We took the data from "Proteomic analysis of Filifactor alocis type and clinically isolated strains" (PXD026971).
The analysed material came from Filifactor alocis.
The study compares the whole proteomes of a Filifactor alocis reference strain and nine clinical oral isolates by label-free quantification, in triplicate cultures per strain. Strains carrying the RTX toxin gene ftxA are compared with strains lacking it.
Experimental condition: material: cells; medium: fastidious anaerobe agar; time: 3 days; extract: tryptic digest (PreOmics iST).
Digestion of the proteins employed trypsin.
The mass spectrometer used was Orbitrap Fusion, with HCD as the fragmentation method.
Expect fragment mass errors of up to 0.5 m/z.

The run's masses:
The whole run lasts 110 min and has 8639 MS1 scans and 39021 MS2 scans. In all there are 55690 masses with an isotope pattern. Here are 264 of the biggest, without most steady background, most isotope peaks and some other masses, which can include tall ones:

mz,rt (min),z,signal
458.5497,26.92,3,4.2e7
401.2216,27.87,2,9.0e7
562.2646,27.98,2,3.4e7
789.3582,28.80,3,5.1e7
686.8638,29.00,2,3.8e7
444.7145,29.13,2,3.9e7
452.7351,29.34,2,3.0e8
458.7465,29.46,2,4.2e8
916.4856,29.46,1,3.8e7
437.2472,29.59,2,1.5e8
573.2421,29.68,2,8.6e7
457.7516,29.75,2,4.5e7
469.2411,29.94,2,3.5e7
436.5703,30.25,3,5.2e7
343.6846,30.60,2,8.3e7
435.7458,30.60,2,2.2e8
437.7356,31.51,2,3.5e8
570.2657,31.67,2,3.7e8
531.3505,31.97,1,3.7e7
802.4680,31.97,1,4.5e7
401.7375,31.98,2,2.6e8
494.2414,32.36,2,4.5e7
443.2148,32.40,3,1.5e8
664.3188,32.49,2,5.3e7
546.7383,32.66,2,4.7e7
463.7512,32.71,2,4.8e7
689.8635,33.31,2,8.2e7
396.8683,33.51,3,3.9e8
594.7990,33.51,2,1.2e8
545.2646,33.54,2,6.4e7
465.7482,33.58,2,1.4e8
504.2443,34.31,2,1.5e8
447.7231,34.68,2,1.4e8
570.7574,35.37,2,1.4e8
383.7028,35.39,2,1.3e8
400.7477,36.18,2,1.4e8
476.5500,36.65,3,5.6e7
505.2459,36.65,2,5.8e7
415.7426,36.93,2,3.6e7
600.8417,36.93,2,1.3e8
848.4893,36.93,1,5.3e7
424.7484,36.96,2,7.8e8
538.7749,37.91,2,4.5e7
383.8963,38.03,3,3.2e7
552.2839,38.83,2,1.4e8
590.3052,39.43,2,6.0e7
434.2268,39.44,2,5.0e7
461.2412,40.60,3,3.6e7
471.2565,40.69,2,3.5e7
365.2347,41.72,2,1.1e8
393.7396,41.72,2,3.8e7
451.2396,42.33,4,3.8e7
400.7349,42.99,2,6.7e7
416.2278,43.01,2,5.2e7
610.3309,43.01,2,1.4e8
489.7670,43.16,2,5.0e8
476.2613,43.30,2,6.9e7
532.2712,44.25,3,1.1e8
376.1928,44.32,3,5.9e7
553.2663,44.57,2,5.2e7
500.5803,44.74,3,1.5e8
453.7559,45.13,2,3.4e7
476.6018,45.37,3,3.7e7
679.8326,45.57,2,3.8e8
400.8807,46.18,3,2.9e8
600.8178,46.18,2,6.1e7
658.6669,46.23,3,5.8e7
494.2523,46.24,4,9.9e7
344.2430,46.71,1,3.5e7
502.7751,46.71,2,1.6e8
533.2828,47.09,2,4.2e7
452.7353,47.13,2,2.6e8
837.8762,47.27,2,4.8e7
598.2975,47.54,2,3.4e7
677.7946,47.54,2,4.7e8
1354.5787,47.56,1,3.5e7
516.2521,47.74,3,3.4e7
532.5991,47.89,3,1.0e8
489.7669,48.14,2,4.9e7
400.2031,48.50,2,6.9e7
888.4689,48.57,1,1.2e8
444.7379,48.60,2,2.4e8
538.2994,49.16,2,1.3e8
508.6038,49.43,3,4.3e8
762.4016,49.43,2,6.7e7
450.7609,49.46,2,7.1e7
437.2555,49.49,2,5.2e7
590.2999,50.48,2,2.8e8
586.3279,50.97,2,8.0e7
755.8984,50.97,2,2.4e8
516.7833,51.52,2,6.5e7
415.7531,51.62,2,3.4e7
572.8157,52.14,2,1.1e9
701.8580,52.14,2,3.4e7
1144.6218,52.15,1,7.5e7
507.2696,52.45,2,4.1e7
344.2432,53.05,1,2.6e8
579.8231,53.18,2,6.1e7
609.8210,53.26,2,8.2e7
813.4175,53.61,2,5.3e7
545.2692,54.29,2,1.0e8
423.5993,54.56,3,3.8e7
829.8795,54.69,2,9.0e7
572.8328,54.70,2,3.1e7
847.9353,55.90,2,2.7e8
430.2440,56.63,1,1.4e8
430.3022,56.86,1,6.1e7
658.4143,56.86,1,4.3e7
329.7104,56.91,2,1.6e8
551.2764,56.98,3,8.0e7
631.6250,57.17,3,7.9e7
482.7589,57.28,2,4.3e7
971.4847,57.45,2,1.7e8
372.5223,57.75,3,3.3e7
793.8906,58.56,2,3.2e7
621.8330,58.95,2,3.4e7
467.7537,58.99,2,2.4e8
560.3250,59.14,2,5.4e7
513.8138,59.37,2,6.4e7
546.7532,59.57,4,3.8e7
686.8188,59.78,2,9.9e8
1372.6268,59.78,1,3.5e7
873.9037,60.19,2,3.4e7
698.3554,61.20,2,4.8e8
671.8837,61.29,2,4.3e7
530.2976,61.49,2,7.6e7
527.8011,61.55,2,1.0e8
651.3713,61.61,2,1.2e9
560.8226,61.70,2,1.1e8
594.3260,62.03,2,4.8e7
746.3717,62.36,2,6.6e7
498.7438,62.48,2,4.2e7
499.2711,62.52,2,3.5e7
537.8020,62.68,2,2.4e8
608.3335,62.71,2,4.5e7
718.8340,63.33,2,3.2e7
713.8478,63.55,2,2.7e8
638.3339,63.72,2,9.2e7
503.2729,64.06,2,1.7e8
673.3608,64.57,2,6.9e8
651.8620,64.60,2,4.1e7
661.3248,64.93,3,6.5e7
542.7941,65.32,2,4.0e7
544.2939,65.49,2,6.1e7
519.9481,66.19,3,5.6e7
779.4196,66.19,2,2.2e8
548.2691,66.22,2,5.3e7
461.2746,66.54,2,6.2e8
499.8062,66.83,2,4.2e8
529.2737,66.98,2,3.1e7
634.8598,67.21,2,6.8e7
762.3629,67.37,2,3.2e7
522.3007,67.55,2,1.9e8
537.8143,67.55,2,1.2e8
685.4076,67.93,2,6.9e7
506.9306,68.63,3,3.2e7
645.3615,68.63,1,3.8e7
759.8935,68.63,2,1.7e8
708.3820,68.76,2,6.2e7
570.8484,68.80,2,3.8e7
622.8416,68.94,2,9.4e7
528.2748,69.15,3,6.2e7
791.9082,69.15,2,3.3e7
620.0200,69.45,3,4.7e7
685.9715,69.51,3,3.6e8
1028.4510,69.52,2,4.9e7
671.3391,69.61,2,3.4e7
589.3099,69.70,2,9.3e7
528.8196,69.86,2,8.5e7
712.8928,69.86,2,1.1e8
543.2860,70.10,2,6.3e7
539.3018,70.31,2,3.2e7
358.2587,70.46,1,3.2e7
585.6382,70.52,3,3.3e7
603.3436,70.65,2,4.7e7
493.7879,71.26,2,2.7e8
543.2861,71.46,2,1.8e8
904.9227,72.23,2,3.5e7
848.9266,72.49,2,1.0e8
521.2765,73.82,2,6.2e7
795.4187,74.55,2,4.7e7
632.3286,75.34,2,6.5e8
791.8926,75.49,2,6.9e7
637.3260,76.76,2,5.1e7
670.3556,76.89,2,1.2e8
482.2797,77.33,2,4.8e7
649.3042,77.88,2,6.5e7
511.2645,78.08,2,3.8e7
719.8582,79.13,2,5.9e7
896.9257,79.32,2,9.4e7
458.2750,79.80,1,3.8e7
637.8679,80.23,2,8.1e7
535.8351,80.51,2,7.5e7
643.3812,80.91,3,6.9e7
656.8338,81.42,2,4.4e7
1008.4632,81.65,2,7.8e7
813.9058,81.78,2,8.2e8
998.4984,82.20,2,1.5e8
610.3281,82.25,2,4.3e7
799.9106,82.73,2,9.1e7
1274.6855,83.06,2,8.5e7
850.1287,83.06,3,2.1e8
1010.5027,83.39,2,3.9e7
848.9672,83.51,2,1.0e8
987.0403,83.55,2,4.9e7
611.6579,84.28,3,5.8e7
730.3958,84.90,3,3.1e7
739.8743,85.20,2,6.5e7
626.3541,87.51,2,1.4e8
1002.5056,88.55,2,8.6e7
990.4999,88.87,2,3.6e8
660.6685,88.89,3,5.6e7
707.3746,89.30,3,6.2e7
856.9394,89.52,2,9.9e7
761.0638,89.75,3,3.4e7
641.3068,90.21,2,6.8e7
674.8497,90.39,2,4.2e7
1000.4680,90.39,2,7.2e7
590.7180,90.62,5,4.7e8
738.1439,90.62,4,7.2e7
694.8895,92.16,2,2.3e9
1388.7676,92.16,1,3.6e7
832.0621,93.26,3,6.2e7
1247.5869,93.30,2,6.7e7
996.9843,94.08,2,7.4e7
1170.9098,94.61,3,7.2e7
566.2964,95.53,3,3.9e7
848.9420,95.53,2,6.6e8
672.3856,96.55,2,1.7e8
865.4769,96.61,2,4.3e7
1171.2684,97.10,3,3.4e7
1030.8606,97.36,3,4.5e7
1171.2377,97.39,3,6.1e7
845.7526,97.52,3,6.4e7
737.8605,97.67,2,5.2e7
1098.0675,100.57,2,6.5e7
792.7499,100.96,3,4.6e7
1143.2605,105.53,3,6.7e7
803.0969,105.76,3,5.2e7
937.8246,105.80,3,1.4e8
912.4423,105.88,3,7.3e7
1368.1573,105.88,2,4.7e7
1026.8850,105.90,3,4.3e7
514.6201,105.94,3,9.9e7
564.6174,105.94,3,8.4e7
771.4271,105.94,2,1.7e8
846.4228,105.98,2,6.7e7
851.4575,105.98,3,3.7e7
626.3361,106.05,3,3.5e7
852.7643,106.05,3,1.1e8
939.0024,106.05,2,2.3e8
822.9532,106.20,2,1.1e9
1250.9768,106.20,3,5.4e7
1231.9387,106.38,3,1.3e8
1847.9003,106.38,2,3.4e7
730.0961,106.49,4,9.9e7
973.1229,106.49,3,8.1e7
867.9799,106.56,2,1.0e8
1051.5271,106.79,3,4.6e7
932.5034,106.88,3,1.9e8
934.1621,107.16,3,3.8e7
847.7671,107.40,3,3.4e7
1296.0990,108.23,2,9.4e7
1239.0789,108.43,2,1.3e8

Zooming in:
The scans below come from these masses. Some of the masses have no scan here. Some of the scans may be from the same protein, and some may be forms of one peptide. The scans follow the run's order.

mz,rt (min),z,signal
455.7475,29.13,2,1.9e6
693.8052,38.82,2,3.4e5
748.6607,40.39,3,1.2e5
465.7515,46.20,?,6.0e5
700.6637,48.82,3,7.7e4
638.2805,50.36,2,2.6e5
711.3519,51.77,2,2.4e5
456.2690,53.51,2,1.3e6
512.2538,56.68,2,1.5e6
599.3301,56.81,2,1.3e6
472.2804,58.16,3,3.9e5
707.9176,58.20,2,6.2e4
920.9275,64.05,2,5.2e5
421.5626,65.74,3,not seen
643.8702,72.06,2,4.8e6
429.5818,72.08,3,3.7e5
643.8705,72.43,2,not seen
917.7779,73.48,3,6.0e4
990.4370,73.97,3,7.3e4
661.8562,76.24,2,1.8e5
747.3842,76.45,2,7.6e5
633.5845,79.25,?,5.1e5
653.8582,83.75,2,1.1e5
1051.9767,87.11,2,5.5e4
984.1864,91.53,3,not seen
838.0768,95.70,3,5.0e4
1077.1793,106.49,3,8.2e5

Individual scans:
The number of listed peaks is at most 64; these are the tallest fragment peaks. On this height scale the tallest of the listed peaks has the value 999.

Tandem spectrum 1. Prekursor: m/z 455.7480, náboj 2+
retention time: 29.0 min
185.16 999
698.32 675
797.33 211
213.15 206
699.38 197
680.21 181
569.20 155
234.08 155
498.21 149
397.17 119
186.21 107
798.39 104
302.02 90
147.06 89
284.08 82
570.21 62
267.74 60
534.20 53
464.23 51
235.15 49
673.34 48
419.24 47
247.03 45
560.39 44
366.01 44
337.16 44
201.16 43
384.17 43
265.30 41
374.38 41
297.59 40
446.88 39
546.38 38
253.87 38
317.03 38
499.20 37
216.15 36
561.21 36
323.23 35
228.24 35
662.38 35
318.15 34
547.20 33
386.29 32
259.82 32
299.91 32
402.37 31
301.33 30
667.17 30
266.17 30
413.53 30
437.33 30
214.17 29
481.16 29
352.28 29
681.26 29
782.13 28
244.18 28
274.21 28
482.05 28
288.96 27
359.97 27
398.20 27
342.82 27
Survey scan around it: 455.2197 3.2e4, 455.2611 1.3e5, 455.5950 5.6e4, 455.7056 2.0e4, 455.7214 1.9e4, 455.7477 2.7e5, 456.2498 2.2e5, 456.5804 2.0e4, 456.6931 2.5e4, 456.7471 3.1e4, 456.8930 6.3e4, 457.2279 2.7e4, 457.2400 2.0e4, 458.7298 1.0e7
Interpretation: LVEATYSK, probability 99%
Protein: Uncharacterized protein (HMPREF0389_00216, D6GRL0)
Assigned peaks:
- y1, 147.06
- y2, 234.08
- y3, 397.17
- y4, 498.21
- y5, 569.20
- y6, 698.32
- y7, 797.33
- b2, 213.15
- y4-NH3, 481.16
- y6-H2O, 680.21
- a2, 185.16
- y3 M+1, 398.20
- y4 M+1, 499.20
- y5 M+1, 570.21
- y6 M+1, 699.38
- y7 M+1, 798.39

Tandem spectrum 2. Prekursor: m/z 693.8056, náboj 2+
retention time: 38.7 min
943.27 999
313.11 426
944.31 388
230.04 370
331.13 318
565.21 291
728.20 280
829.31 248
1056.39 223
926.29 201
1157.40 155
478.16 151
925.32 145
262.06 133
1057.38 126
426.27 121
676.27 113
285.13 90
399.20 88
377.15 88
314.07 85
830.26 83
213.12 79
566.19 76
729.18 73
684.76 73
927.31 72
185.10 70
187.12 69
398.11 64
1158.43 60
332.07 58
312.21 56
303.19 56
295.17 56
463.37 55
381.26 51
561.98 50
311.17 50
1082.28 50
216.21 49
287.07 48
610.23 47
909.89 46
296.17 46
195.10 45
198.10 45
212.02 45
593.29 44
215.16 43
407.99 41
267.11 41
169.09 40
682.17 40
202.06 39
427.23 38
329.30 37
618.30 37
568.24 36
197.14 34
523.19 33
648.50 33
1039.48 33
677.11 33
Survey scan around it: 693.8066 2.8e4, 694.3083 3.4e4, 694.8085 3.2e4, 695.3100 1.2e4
Interpretation: DNTINTYSTDDK, probability 99%
Protein: Type I secretion target GGXGXDXXX repeat (2 copies) (HMPREF0389_01695, E8RK95)
Assigned peaks:
- y2, 262.06
- y3, 377.15
- y4, 478.16
- y5, 565.21
- y6, 728.20
- y7, 829.31
- y8, 943.27
- y9, 1056.39
- y10, 1157.40
- b2, 230.04
- b3, 331.13
- y8-H2O, 925.32
- y8-NH3, 926.29
- y9-NH3, 1039.48
- b2-H2O, 212.02
- b2-NH3, 213.12
- b3-H2O, 313.11
- b4-H2O, 426.27
- a2, 202.06
- a3, 303.19
- precursor-H2O++, 684.76
- y5 M+1, 566.19
- y6 M+1, 729.18
- y7 M+1, 830.26
- y8-NH3 M+1, 927.31
- y8 M+1, 944.31
- y9 M+1, 1057.38
- y10 M+1, 1158.43

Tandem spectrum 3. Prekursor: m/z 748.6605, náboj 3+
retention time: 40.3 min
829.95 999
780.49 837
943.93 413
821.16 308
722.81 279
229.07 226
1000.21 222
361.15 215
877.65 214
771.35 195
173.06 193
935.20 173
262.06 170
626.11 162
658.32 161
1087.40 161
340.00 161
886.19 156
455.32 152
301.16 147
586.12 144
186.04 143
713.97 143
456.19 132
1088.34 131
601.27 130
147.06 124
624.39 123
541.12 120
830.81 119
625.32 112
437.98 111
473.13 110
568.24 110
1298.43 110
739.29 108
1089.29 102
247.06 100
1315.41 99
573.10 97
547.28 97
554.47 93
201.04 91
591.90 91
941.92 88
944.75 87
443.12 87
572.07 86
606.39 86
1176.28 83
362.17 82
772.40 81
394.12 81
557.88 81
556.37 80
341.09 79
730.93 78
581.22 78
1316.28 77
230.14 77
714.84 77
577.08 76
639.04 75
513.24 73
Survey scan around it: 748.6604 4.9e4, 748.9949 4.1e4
Interpretation: GDGQDIVDENNSDNSHSVVDK, probability 99%
Protein: Type I secretion target GGXGXDXXX repeat (2 copies) (HMPREF0389_01695, E8RK95)
Assigned peaks:
- y1, 147.06
- y2, 262.06
- y3, 361.15
- y5, 547.28
- y7, 771.35
- y10, 1087.40
- y11++, 601.27
- y12, 1315.41
- y12++, 658.32
- y13++, 722.81
- y14++, 780.49
- y15++, 829.95
- y16++, 886.19
- y17++, 943.93
- b2, 173.06
- b5, 473.13
- b6, 586.12
- b4-H2O, 340.00
- b6-H2O, 568.24
- b10-H2O++, 513.24
- y8++ or y4-NH3, 443.12
- y7 M+1, 772.40
- y10 M+1, 1088.34
- y12 M+1, 1316.28

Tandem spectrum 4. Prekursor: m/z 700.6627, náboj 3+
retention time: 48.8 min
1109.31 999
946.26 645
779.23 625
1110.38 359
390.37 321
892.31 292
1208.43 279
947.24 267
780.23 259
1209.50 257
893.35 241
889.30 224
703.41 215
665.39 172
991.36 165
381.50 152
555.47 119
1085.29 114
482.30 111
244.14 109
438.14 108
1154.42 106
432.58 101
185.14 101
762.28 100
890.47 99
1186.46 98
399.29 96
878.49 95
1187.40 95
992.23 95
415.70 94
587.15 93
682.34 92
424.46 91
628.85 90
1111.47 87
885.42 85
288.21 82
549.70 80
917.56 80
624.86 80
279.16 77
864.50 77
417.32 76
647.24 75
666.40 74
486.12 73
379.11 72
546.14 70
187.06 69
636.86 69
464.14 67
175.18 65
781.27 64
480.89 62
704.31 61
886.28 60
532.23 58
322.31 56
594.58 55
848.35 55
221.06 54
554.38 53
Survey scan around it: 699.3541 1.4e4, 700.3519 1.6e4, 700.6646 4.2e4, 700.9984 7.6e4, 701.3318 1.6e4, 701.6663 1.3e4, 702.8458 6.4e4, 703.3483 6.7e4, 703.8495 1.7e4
Interpretation: IHAGDGNNIVYGGEGNDEIR, probability 98%
Protein: Type I secretion target GGXGXDXXX repeat (2 copies) (HMPREF0389_01695, E8RK95)
Assigned peaks:
- y2, 288.21
- y4, 532.23
- y8, 889.30
- y9, 946.26
- y10, 1109.31
- y10++, 555.47
- y11, 1208.43
- b4, 379.11
- b8, 779.23
- b8++, 390.37
- b9, 892.31
- b10, 991.36
- b11, 1154.42
- y10-H2O++, 546.14
- b7-H2O, 647.24
- b8-NH3, 762.28
- b8 M+1, 780.23
- y8 M+1, 890.47
- y9 M+1, 947.24
- b10 M+1, 992.23
- y10 M+1, 1110.38
- y11 M+1, 1209.50

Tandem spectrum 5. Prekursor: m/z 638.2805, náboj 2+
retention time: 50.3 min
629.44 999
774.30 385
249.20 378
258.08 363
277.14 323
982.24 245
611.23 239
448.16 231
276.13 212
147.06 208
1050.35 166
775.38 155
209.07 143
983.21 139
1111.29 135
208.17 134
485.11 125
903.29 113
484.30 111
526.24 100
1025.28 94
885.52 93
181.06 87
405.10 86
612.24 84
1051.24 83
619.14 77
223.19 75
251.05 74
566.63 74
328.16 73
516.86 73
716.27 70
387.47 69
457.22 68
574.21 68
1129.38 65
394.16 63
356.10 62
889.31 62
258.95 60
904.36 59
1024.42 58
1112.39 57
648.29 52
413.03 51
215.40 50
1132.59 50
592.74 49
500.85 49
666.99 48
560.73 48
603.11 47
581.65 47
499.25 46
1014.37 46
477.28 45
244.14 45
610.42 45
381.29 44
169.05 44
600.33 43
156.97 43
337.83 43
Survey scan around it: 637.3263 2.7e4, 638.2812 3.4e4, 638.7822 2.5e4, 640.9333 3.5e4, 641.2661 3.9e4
Interpretation: QPFEYYGDEK, probability 99%
Protein: Type I secretion target GGXGXDXXX repeat (2 copies) (HMPREF0389_01695, E8RK95)
Assigned peaks:
- y1, 147.06
- y2, 276.13
- y4, 448.16
- y5, 611.23
- y6, 774.30
- y7, 903.29
- y8, 1050.35
- y9++, 574.21
- b9, 1129.38
- y2-H2O, 258.08
- b2-H2O, 208.17
- b2-NH3, 209.07
- b3-NH3, 356.10
- b4-H2O, 484.30
- b4-NH3, 485.11
- b5-NH3, 648.29
- precursor-H2O++, 629.44
- y5 M+1, 612.24
- y6 M+1, 775.38
- y7 M+1, 904.36
- y8 M+1, 1051.24

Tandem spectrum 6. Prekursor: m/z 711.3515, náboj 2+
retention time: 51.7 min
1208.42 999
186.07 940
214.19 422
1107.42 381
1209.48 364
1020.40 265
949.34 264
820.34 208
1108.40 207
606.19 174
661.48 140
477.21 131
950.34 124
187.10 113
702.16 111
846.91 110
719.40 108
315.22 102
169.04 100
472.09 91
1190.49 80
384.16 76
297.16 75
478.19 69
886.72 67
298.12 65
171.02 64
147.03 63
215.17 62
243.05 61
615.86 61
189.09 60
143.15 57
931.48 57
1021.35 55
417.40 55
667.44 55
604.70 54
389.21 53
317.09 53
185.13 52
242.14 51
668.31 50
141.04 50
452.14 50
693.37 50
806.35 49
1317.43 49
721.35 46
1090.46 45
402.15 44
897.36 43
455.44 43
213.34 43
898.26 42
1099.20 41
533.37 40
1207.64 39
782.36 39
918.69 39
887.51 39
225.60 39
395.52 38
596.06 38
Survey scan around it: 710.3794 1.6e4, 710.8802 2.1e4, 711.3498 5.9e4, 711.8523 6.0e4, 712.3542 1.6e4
Interpretation: NVTSAETIEC[Carbamidomethyl]GLK, probability 99%
Protein: Radical SAM domain protein (HMPREF0389_01346, D6GTA8)
Assigned peaks:
- y1, 147.03
- y3, 317.09
- y4, 477.21
- y5, 606.19
- y6, 719.40
- y7, 820.34
- y8, 949.34
- y9, 1020.40
- y10, 1107.42
- y11, 1208.42
- y11++, 604.70
- b2, 214.19
- b3, 315.22
- b4, 402.15
- y2-H2O, 242.14
- y2-NH3, 243.05
- y8-H2O, 931.48
- y10-NH3, 1090.46
- y11-H2O, 1190.49
- b3-H2O, 297.16
- b4-H2O, 384.16
- a2, 186.07
- precursor-H2O++, 702.16
- y8 M+1, 950.34
- y9 M+1, 1021.35
- y10 M+1, 1108.40
- y11 M+1, 1209.48

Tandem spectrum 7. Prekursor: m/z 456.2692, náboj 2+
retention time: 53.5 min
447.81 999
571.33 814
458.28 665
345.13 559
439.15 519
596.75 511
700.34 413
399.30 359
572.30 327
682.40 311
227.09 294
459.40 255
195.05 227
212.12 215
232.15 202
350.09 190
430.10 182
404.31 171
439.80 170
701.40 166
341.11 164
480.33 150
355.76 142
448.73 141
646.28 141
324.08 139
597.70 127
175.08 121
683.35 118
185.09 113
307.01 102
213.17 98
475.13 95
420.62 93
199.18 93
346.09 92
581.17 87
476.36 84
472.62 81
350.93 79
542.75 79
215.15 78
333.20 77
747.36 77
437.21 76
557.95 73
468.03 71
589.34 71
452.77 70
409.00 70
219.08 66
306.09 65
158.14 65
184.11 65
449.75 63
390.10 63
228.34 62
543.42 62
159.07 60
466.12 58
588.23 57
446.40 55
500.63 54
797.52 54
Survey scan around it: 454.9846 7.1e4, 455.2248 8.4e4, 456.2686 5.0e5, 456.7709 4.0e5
Interpretation: NPEILLGR, probability 99%
Protein: Uncharacterized protein (HMPREF0389_00216, D6GRL0)
Assigned peaks:
- y1, 175.08
- y2, 232.15
- y3, 345.13
- y4, 458.28
- y5, 571.33
- y6, 700.34
- y7, 797.52
- y7++, 399.30
- b2, 212.12
- b3, 341.11
- y1-NH3, 158.14
- y2-NH3, 215.15
- b2-NH3, 195.05
- b3-NH3, 324.08
- b4-NH3, 437.21
- a2, 184.11
- y4 M+1, 459.40
- y5 M+1, 572.30
- y6 M+1, 701.40

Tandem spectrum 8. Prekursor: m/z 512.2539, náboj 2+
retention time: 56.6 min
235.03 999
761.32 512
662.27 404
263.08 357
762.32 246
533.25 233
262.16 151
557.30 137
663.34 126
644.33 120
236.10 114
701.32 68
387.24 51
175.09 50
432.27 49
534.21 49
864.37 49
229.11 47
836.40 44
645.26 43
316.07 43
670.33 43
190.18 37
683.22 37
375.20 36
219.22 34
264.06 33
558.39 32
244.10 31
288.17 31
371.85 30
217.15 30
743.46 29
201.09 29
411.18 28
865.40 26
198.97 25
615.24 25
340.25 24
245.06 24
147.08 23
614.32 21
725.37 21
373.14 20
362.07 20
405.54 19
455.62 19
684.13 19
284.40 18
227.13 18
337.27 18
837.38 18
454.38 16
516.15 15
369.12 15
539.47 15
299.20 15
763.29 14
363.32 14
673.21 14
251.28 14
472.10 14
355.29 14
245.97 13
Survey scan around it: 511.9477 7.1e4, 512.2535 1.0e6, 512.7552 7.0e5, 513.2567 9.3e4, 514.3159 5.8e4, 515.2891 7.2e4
Interpretation: DFVETGLDK, probability 99%
Protein: Uncharacterized protein (HMPREF0389_00216, D6GRL0)
Assigned peaks:
- y1, 147.08
- y2, 262.16
- y3, 375.20
- y4, 432.27
- y5, 533.25
- y6, 662.27
- y7, 761.32
- b2, 263.08
- y2-H2O, 244.10
- y6-H2O, 644.33
- y7-H2O, 743.46
- a2, 235.03
- y5 M+1, 534.21
- y6 M+1, 663.34

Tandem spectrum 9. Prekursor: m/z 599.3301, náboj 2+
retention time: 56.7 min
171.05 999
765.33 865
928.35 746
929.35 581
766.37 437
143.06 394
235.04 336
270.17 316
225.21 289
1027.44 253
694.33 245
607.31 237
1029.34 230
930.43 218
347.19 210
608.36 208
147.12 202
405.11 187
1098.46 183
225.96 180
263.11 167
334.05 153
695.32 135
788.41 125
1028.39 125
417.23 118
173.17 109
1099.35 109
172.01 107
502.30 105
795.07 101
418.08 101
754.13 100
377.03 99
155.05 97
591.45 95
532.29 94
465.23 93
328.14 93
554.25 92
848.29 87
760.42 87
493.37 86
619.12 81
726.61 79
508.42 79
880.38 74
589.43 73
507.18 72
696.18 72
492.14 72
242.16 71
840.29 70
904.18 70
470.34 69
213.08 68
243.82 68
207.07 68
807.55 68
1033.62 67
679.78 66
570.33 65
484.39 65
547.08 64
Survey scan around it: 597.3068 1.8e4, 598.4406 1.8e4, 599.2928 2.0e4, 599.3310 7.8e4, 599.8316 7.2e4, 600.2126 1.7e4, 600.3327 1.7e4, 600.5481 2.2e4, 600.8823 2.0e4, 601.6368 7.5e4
Interpretation: VAVYASPYSIK, probability 99%
Protein: Radical SAM domain protein (HMPREF0389_01346, D6GTA8)
Assigned peaks:
- y1, 147.12
- y3, 347.19
- y5, 607.31
- y6, 694.33
- y7, 765.33
- y8, 928.35
- y9, 1027.44
- y10, 1098.46
- b2, 171.05
- b3, 270.17
- y4-H2O, 492.14
- y5-H2O, 589.43
- b10-H2O, 1033.62
- a2, 143.06
- a4, 405.11
- y6 M+1, 695.32
- y7 M+1, 766.37
- y9 M+1, 1028.39
- y10 M+1, 1099.35

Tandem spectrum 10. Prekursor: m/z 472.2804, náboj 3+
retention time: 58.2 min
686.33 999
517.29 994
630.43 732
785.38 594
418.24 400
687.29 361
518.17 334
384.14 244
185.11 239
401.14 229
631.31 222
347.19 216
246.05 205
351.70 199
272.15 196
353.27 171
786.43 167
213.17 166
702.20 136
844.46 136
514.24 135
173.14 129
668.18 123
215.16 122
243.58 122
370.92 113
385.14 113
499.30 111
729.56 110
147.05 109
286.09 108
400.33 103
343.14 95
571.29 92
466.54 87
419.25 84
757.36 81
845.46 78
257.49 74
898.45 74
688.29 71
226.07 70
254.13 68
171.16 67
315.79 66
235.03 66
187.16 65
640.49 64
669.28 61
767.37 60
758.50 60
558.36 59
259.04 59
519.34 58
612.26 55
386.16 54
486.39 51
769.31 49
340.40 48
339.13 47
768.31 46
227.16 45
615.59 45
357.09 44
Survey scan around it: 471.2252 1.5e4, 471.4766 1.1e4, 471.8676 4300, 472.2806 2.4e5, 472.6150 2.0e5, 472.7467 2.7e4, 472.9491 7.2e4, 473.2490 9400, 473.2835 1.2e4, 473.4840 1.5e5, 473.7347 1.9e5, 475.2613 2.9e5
Interpretation: KTGNIGDVIVATVK, probability 99%
Protein: Large ribosomal subunit protein uL14 (rplN, D6GQ62)
Assigned peaks:
- y1, 147.05
- y2, 246.05
- y3, 347.19
- y4, 418.24
- y5, 517.29
- y6, 630.43
- y6++, 315.79
- y7, 729.56
- y8, 844.46
- b4, 401.14
- b5, 514.24
- b6, 571.29
- b6++, 286.09
- b7, 686.33
- b8, 785.38
- b9, 898.45
- b2-NH3, 213.17
- b8-H2O, 767.37
- b4-NH3 or b8-H2O++, 384.14
- precursor-H2O+++, 466.54
- y4 M+1, 419.25
- y5 M+1, 518.17
- y6 M+1, 631.31
- b7 M+1, 687.29
- b8 M+1, 786.43
- y8 M+1, 845.46

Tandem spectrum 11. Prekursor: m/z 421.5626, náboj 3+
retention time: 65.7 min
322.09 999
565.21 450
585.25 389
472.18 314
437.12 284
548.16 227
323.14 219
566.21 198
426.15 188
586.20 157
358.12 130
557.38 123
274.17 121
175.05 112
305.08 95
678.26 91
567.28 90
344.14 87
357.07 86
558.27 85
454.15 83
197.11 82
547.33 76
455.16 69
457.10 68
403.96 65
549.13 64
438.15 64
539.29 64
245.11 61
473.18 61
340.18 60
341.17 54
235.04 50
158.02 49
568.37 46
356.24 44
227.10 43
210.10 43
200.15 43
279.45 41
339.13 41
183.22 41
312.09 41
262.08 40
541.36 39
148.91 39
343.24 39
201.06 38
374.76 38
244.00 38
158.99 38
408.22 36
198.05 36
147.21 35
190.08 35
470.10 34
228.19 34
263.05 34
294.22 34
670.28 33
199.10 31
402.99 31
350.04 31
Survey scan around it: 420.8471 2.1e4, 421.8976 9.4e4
Interpretation: KVEDILQDFR, probability 98%
Protein: Radical SAM domain protein (HMPREF0389_01346, D6GTA8)
Assigned peaks:
- y1, 175.05
- y2, 322.09
- y3, 437.12
- y4, 565.21
- y5, 678.26
- b3, 357.07
- b4, 472.18
- b5, 585.25
- y1-NH3, 158.02
- y2-NH3, 305.08
- y4-NH3, 548.16
- b3-H2O, 339.13
- a2, 200.15
- b4-H2O or y7++, 454.15
- y3 M+1, 438.15
- b4 M+1, 473.18
- y4-NH3 M+1, 549.13
- y4 M+1, 566.21
- b5 M+1, 586.20

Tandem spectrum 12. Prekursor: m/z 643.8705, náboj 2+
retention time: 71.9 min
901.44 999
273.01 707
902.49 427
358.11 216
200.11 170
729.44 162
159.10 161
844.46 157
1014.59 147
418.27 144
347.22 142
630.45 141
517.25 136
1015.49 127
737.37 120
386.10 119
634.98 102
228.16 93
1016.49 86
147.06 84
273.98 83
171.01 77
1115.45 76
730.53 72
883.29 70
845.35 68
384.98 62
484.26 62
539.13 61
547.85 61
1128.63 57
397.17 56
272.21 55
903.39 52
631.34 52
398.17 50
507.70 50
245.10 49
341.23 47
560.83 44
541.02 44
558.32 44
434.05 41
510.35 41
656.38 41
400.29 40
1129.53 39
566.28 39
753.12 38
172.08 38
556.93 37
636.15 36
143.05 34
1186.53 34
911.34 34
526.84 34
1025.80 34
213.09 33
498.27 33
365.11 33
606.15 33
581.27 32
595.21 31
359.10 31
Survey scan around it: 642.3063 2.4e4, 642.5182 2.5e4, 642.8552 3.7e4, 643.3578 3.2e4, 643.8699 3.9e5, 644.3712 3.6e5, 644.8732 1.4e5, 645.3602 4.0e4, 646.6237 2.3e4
Against scan 10, this peptide measures about 128.09 Da lighter. Recurring here: that scan's y1, y3, y4, y5, y6, y7 and y8. Shifted by that mass: scan 10's b4 to 273.01 (b3 here), b5 to 386.10 (b4 here), b7 to 558.32 (b6 here).
Interpretation: TGNIGDVIVATVK, probability 99%
Protein: Large ribosomal subunit protein uL14 (rplN, D6GQ62)
Assigned peaks:
- y1, 147.06
- y3, 347.22
- y4, 418.27
- y5, 517.25
- y6, 630.45
- y7, 729.44
- y8, 844.46
- y9, 901.44
- y10, 1014.59
- y11, 1128.63
- b2, 159.10
- b3, 273.01
- b4, 386.10
- b6, 558.32
- y2-H2O, 228.16
- y4-H2O, 400.29
- a3, 245.10
- a4, 358.11
- precursor-H2O++, 634.98
- y6 M+1, 631.34
- y7 M+1, 730.53
- y8 M+1, 845.35
- y9 M+1, 902.49
- y11 M+1, 1129.53

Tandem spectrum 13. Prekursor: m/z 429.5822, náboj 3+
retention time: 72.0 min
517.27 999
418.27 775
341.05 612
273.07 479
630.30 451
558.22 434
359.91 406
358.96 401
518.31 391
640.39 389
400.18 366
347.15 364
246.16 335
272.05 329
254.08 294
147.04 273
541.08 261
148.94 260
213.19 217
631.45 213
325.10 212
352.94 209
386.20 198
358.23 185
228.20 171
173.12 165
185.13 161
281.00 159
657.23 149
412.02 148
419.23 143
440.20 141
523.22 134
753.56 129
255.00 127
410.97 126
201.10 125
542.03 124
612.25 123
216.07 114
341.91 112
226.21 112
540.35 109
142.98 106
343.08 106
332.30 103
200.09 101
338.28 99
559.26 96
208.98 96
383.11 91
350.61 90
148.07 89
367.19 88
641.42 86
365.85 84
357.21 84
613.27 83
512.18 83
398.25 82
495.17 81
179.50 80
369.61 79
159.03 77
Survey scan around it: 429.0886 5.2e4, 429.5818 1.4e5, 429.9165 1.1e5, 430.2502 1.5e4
The same neutral mass as scan 12, in a different charge state and at about the same time. Shared peaks include that scan's b3, b4, b6, y1, y3, y4, y5 and y6.
Interpretation: TGNIGDVIVATVK, probability 99%
Protein: Large ribosomal subunit protein uL14 (rplN, D6GQ62)
Assigned peaks:
- y1, 147.04
- y2, 246.16
- y3, 347.15
- y4, 418.27
- y5, 517.27
- y6, 630.30
- b2, 159.03
- b3, 273.07
- b4, 386.20
- b6, 558.22
- b7, 657.23
- y4 M+1, 419.23
- y5 M+1, 518.31
- b6 M+1, 559.26
- y6 M+1, 631.45

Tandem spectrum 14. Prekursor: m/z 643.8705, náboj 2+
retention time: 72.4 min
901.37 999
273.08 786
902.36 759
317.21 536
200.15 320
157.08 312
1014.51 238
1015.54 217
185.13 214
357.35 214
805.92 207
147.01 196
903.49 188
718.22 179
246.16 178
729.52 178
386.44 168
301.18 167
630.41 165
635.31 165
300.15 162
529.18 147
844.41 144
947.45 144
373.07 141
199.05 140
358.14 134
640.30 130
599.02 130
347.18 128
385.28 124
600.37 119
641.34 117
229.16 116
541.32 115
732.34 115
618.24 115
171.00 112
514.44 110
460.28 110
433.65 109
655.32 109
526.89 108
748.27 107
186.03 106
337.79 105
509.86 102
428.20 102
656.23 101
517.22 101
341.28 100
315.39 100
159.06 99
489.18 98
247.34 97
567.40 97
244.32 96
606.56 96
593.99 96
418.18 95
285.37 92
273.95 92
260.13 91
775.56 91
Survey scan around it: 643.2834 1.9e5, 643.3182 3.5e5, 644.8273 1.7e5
Same precursor as scan 12. Recurring here: scan 12's y3, y4, y5, y6, y7, y8, y9 and y10.
Interpretation: TGNIGDVIVATVK, probability 99%
Protein: Large ribosomal subunit protein uL14 (rplN, D6GQ62)
Assigned peaks:
- y1, 147.01
- y2, 246.16
- y3, 347.18
- y4, 418.18
- y5, 517.22
- y6, 630.41
- y7, 729.52
- y8, 844.41
- y9, 901.37
- y10, 1014.51
- b2, 159.06
- b3, 273.08
- y2-NH3, 229.16
- b7-NH3, 640.30

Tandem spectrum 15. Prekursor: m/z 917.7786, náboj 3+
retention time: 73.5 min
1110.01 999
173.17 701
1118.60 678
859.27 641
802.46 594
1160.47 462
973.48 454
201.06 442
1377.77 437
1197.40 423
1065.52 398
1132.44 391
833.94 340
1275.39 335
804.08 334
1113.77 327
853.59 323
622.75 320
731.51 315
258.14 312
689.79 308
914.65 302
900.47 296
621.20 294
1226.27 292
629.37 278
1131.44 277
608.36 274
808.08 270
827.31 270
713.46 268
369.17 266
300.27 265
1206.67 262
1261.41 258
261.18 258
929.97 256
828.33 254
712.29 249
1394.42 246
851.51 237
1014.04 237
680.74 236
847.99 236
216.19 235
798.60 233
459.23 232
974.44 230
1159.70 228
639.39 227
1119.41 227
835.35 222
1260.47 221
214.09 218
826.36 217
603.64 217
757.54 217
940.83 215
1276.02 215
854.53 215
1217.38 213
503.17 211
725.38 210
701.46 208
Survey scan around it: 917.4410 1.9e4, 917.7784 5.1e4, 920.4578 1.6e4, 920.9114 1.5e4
Interpretation: SIVNTPTDRDDYLEGTNGADILEGGK at M+1, probability 98%
Protein: Type I secretion target GGXGXDXXX repeat (2 copies) (HMPREF0389_01695, E8RK95)
Assigned peaks:
- y3, 261.18
- y5, 503.17
- y7, 731.51
- y8, 802.46
- y9, 859.27
- y10, 973.48
- y12, 1131.44
- y13, 1260.47
- y16++, 826.36
- y21++, 1118.60
- y23++, 1226.27
- y24++, 1275.39
- b2, 201.06
- b3, 300.27
- b7, 713.46
- b12, 1377.77
- b12++, 689.79
- a2, 173.17
- y10 M+1, 974.44

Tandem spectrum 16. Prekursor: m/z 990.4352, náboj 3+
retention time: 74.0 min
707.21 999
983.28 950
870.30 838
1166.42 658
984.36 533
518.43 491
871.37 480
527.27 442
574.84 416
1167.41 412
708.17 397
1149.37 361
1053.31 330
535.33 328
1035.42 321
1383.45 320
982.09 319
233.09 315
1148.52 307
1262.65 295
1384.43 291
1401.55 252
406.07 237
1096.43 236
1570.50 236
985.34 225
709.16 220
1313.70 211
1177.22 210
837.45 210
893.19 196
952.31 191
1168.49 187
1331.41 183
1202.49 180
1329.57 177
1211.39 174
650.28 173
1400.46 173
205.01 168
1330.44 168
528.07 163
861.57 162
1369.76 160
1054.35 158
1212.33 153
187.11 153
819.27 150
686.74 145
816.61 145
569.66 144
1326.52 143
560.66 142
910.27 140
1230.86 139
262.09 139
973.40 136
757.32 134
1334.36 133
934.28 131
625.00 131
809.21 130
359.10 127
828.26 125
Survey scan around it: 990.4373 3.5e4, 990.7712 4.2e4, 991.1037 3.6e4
Interpretation: DTIHGNAGADTIYAGEGDDILYGDEGSDK, probability 99%
Protein: Type I secretion target GGXGXDXXX repeat (2 copies) (HMPREF0389_01695, E8RK95)
Assigned peaks:
- y2, 262.09
- y4, 406.07
- y6, 650.28
- y7, 707.21
- y8, 870.30
- y9, 983.28
- y10, 1096.43
- y11, 1211.39
- y12, 1326.52
- y13, 1383.45
- b10, 952.31
- b11, 1053.31
- b11++, 527.27
- b13, 1329.57
- b14, 1400.46
- b9-H2O, 819.27
- b10-H2O, 934.28
- b11-H2O, 1035.42
- b12-H2O, 1148.52
- b12-NH3, 1149.37
- b12 or y23++, 1166.42
- y7 M+1, 708.17
- y8 M+1, 871.37
- y9 M+1, 984.36
- b11 M+1, 1054.35
- y11 M+1, 1212.33
- b13 M+1, 1330.44
- y13 M+1, 1384.43

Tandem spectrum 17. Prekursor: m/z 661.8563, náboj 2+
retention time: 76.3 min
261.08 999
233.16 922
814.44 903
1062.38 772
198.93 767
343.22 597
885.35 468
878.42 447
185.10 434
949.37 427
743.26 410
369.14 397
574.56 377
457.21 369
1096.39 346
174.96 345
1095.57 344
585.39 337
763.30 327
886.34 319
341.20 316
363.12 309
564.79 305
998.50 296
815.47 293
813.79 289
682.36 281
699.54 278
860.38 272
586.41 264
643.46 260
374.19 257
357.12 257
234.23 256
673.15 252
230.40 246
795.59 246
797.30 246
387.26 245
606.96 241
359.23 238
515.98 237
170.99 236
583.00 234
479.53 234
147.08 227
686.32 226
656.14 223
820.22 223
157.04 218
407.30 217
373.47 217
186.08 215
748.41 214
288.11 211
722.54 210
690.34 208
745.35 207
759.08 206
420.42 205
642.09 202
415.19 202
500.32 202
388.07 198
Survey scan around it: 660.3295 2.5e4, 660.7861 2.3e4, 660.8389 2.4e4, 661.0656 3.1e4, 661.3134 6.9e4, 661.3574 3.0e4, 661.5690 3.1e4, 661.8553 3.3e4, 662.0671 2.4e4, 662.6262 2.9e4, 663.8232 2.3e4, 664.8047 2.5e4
Interpretation: IFLADGDALIM[Oxidation]K, probability 99%
Protein: Radical SAM domain protein (HMPREF0389_01346, D6GTA8)
Assigned peaks:
- y1, 147.08
- y3, 407.30
- y7, 763.30
- y8, 878.42
- y9, 949.37
- y10, 1062.38
- b2, 261.08
- b3, 374.19
- y7-H2O, 745.35
- y8-H2O, 860.38
- a2, 233.16

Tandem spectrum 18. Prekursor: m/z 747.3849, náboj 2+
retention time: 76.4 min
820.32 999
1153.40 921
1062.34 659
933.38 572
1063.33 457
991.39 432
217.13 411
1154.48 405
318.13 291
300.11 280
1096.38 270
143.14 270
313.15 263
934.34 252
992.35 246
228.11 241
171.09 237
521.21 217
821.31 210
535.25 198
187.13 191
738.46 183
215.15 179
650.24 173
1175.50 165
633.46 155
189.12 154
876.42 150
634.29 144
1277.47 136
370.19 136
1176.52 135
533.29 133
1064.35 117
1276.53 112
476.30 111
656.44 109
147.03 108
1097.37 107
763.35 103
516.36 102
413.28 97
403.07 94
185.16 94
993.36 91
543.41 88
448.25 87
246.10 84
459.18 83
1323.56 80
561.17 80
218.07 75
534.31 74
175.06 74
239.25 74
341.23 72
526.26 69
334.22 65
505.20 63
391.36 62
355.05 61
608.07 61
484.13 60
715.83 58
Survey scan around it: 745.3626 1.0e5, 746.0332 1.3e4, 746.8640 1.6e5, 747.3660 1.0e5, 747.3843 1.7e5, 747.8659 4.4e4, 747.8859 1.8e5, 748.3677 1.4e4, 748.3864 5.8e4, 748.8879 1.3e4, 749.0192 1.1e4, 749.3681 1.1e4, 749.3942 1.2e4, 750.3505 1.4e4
Interpretation: GLGIGYIGLESGSDR, probability 99%
Protein: Radical SAM domain protein (HMPREF0389_01346, D6GTA8)
Assigned peaks:
- y1, 175.06
- y5, 521.21
- y6, 650.24
- y7, 763.35
- y8, 820.32
- y9, 933.38
- y10, 1096.38
- y11, 1153.40
- y13, 1323.56
- b2, 171.09
- b3, 228.11
- b4, 341.23
- b6, 561.17
- a2, 143.14
- a4, 313.15
- a5, 370.19
- a6, 533.29
- precursor-H2O++, 738.46
- y8 M+1, 821.31
- y9 M+1, 934.34
- y10 M+1, 1097.37
- y11 M+1, 1154.48

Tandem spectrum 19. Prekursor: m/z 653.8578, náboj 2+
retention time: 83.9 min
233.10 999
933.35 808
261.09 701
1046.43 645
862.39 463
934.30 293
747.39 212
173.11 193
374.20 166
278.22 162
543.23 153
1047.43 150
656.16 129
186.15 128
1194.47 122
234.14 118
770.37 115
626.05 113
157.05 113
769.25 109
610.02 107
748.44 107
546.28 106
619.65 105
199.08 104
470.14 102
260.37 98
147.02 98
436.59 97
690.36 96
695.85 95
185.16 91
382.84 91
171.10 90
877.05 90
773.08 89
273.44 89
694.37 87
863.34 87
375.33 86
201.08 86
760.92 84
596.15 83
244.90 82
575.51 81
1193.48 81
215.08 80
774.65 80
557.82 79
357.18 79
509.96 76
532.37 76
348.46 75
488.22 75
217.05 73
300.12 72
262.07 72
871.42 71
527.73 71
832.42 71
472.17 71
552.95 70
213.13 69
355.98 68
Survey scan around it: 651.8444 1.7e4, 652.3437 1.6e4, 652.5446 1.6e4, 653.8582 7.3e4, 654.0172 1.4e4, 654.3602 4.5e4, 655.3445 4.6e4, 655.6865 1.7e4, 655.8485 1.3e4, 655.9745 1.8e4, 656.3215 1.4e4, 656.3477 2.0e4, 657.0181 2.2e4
Relative to scan 17, this peptide measures about 16.00 Da lighter. Recurring here: that scan's b2, b3 and y1. Moved by the same mass: scan 17's y7 to 747.39, y8 to 862.39, y9 to 933.35, y10 to 1046.43.
Interpretation: IFLADGDALIMK, probability 99%
Protein: Radical SAM domain protein (HMPREF0389_01346, D6GTA8)
Assigned peaks:
- y1, 147.02
- y2, 278.22
- y6, 690.36
- y7, 747.39
- y8, 862.39
- y9, 933.35
- y10, 1046.43
- y11, 1193.48
- b2, 261.09
- b3, 374.20
- b3-NH3, 357.18
- a2, 233.10
- a5, 532.37
- y7 M+1, 748.44
- y8 M+1, 863.34
- y9 M+1, 934.30
- y10 M+1, 1047.43

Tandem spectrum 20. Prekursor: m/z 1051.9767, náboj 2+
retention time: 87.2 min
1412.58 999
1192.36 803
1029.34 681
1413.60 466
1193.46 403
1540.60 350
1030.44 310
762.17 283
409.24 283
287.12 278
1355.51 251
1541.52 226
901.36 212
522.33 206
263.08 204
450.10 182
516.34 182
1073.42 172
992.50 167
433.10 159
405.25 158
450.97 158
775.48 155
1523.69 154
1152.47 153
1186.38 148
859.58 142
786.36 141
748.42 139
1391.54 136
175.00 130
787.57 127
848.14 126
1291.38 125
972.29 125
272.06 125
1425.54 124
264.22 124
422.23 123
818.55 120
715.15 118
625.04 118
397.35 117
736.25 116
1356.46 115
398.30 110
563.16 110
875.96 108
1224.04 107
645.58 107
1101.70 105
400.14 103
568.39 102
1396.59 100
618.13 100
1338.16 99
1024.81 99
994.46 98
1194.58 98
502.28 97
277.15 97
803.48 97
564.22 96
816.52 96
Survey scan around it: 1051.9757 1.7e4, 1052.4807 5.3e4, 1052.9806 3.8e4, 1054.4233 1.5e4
Interpretation: GNDYLQGYYGADTYIFSR, probability 99%
Protein: Type I secretion target GGXGXDXXX repeat (2 copies) (HMPREF0389_01695, E8RK95)
Assigned peaks:
- y1, 175.00
- y3, 409.24
- y4, 522.33
- y6, 786.36
- y7, 901.36
- y8, 972.29
- y9, 1029.34
- y10, 1192.36
- y11, 1355.51
- y12, 1412.58
- y13, 1540.60
- b3, 287.12
- b4, 450.10
- b5, 563.16
- b7, 748.42
- y13-NH3, 1523.69
- b4-NH3, 433.10
- a4, 422.23
- y9 M+1, 1030.44
- y10 M+1, 1193.46
- y11 M+1, 1356.46
- y12 M+1, 1413.60
- y13 M+1, 1541.52

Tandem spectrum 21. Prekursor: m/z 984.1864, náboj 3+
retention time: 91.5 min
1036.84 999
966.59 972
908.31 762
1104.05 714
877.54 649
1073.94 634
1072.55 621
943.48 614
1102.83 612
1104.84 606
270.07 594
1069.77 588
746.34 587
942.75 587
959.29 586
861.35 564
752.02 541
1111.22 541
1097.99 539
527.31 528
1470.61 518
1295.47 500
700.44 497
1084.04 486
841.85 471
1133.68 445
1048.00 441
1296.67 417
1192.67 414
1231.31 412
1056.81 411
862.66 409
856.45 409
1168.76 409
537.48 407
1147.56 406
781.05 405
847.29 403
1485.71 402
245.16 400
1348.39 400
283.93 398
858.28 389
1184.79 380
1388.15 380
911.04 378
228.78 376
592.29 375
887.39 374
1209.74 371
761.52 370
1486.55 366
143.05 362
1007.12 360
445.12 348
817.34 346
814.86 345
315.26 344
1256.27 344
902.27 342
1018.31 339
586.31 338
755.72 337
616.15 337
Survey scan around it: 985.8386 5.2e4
Interpretation: unassigned

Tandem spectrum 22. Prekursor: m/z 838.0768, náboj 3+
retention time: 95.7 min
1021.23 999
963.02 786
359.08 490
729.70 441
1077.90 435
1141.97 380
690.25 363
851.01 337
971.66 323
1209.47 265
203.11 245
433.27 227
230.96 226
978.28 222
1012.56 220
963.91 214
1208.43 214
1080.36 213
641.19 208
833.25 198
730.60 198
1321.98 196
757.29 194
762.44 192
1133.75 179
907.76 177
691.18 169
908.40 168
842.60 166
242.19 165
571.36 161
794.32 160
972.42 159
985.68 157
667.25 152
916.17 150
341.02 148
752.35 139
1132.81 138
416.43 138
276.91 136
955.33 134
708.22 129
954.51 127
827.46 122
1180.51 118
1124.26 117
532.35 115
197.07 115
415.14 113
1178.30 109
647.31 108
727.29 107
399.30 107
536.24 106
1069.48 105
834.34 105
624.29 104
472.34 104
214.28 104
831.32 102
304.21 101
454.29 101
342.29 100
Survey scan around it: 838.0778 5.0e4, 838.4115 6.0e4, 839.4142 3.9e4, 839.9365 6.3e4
Interpretation: TEQLVQILEHIQENFPEC[Carbamidomethyl]ER, probability 99%
Protein: Radical SAM domain protein (HMPREF0389_01346, D6GTA8)
Assigned peaks:
- y2, 304.21
- y5, 690.25
- y8, 1080.36
- y9, 1208.43
- y11++, 729.70
- y13++, 851.01
- y15++, 971.66
- y16++, 1021.23
- y17++, 1077.90
- y18++, 1141.97
- b2, 230.96
- b3, 359.08
- b5, 571.36
- b8-NH3, 908.40
- a2, 203.11
- y12++ or b7-H2O, 794.32
- y5 M+1, 691.18

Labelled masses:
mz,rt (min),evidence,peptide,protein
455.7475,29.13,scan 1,LVEATYSK,Uncharacterized protein (D6GRL0)
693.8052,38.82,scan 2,DNTINTYSTDDK,Type I secretion target GGXGXDXXX repeat (2 copies) (E8RK95)
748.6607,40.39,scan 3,GDGQDIVDENNSDNSHSVVDK,Type I secretion target GGXGXDXXX repeat (2 copies) (E8RK95)
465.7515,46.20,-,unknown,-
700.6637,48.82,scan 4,IHAGDGNNIVYGGEGNDEIR,Type I secretion target GGXGXDXXX repeat (2 copies) (E8RK95)
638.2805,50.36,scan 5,QPFEYYGDEK,Type I secretion target GGXGXDXXX repeat (2 copies) (E8RK95)
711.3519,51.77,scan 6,NVTSAETIEC[Carbamidomethyl]GLK,Radical SAM domain protein (D6GTA8)
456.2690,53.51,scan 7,NPEILLGR,Uncharacterized protein (D6GRL0)
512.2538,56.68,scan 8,DFVETGLDK,Uncharacterized protein (D6GRL0)
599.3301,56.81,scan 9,VAVYASPYSIK,Radical SAM domain protein (D6GTA8)
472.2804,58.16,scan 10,KTGNIGDVIVATVK,rplN
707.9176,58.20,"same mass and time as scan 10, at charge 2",KTGNIGDVIVATVK,rplN
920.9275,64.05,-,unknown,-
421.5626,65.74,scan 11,KVEDILQDFR,Radical SAM domain protein (D6GTA8)
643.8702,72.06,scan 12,TGNIGDVIVATVK,rplN
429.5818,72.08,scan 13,TGNIGDVIVATVK,rplN
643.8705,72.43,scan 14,TGNIGDVIVATVK,rplN
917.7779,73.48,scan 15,SIVNTPTDRDDYLEGTNGADILEGGK at M+1,Type I secretion target GGXGXDXXX repeat (2 copies) (E8RK95)
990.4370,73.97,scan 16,DTIHGNAGADTIYAGEGDDILYGDEGSDK,Type I secretion target GGXGXDXXX repeat (2 copies) (E8RK95)
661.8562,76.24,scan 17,IFLADGDALIM[Oxidation]K,Radical SAM domain protein (D6GTA8)
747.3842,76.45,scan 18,GLGIGYIGLESGSDR,Radical SAM domain protein (D6GTA8)
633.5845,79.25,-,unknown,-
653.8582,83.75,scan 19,IFLADGDALIMK,Radical SAM domain protein (D6GTA8)
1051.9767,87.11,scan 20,GNDYLQGYYGADTYIFSR,Type I secretion target GGXGXDXXX repeat (2 copies) (E8RK95)
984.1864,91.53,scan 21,unknown,-
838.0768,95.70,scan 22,TEQLVQILEHIQENFPEC[Carbamidomethyl]ER,Radical SAM domain protein (D6GTA8)
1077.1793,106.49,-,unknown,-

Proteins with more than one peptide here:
- Scans 1, 7 and 8: 3 peptides of Uncharacterized protein (HMPREF0389_00216, D6GRL0). These scans cover residues 145-161 and 377-384 of its 424 residues.
- Scans 2, 3, 4, 5, 15, 16 and 20: 7 peptides of Type I secretion target GGXGXDXXX repeat (2 copies) (HMPREF0389_01695, E8RK95). These scans cover residues 898-926, 1178-1203, 1313-1324, 1334-1353, 1528-1566 and 1629-1638 of its 1989 residues.
- Scans 6, 9, 11, 17, 18, 19 and 22: 6 peptides of Radical SAM domain protein (HMPREF0389_01346, D6GTA8). These scans cover residues 45-54, 66-108, 122-136 and 144-156 of its 288 residues.
- Scans 10, 12, 13 and 14: 2 peptides of Large ribosomal subunit protein uL14 (rplN, D6GQ62). These scans cover residues 31-44 of its 122 residues.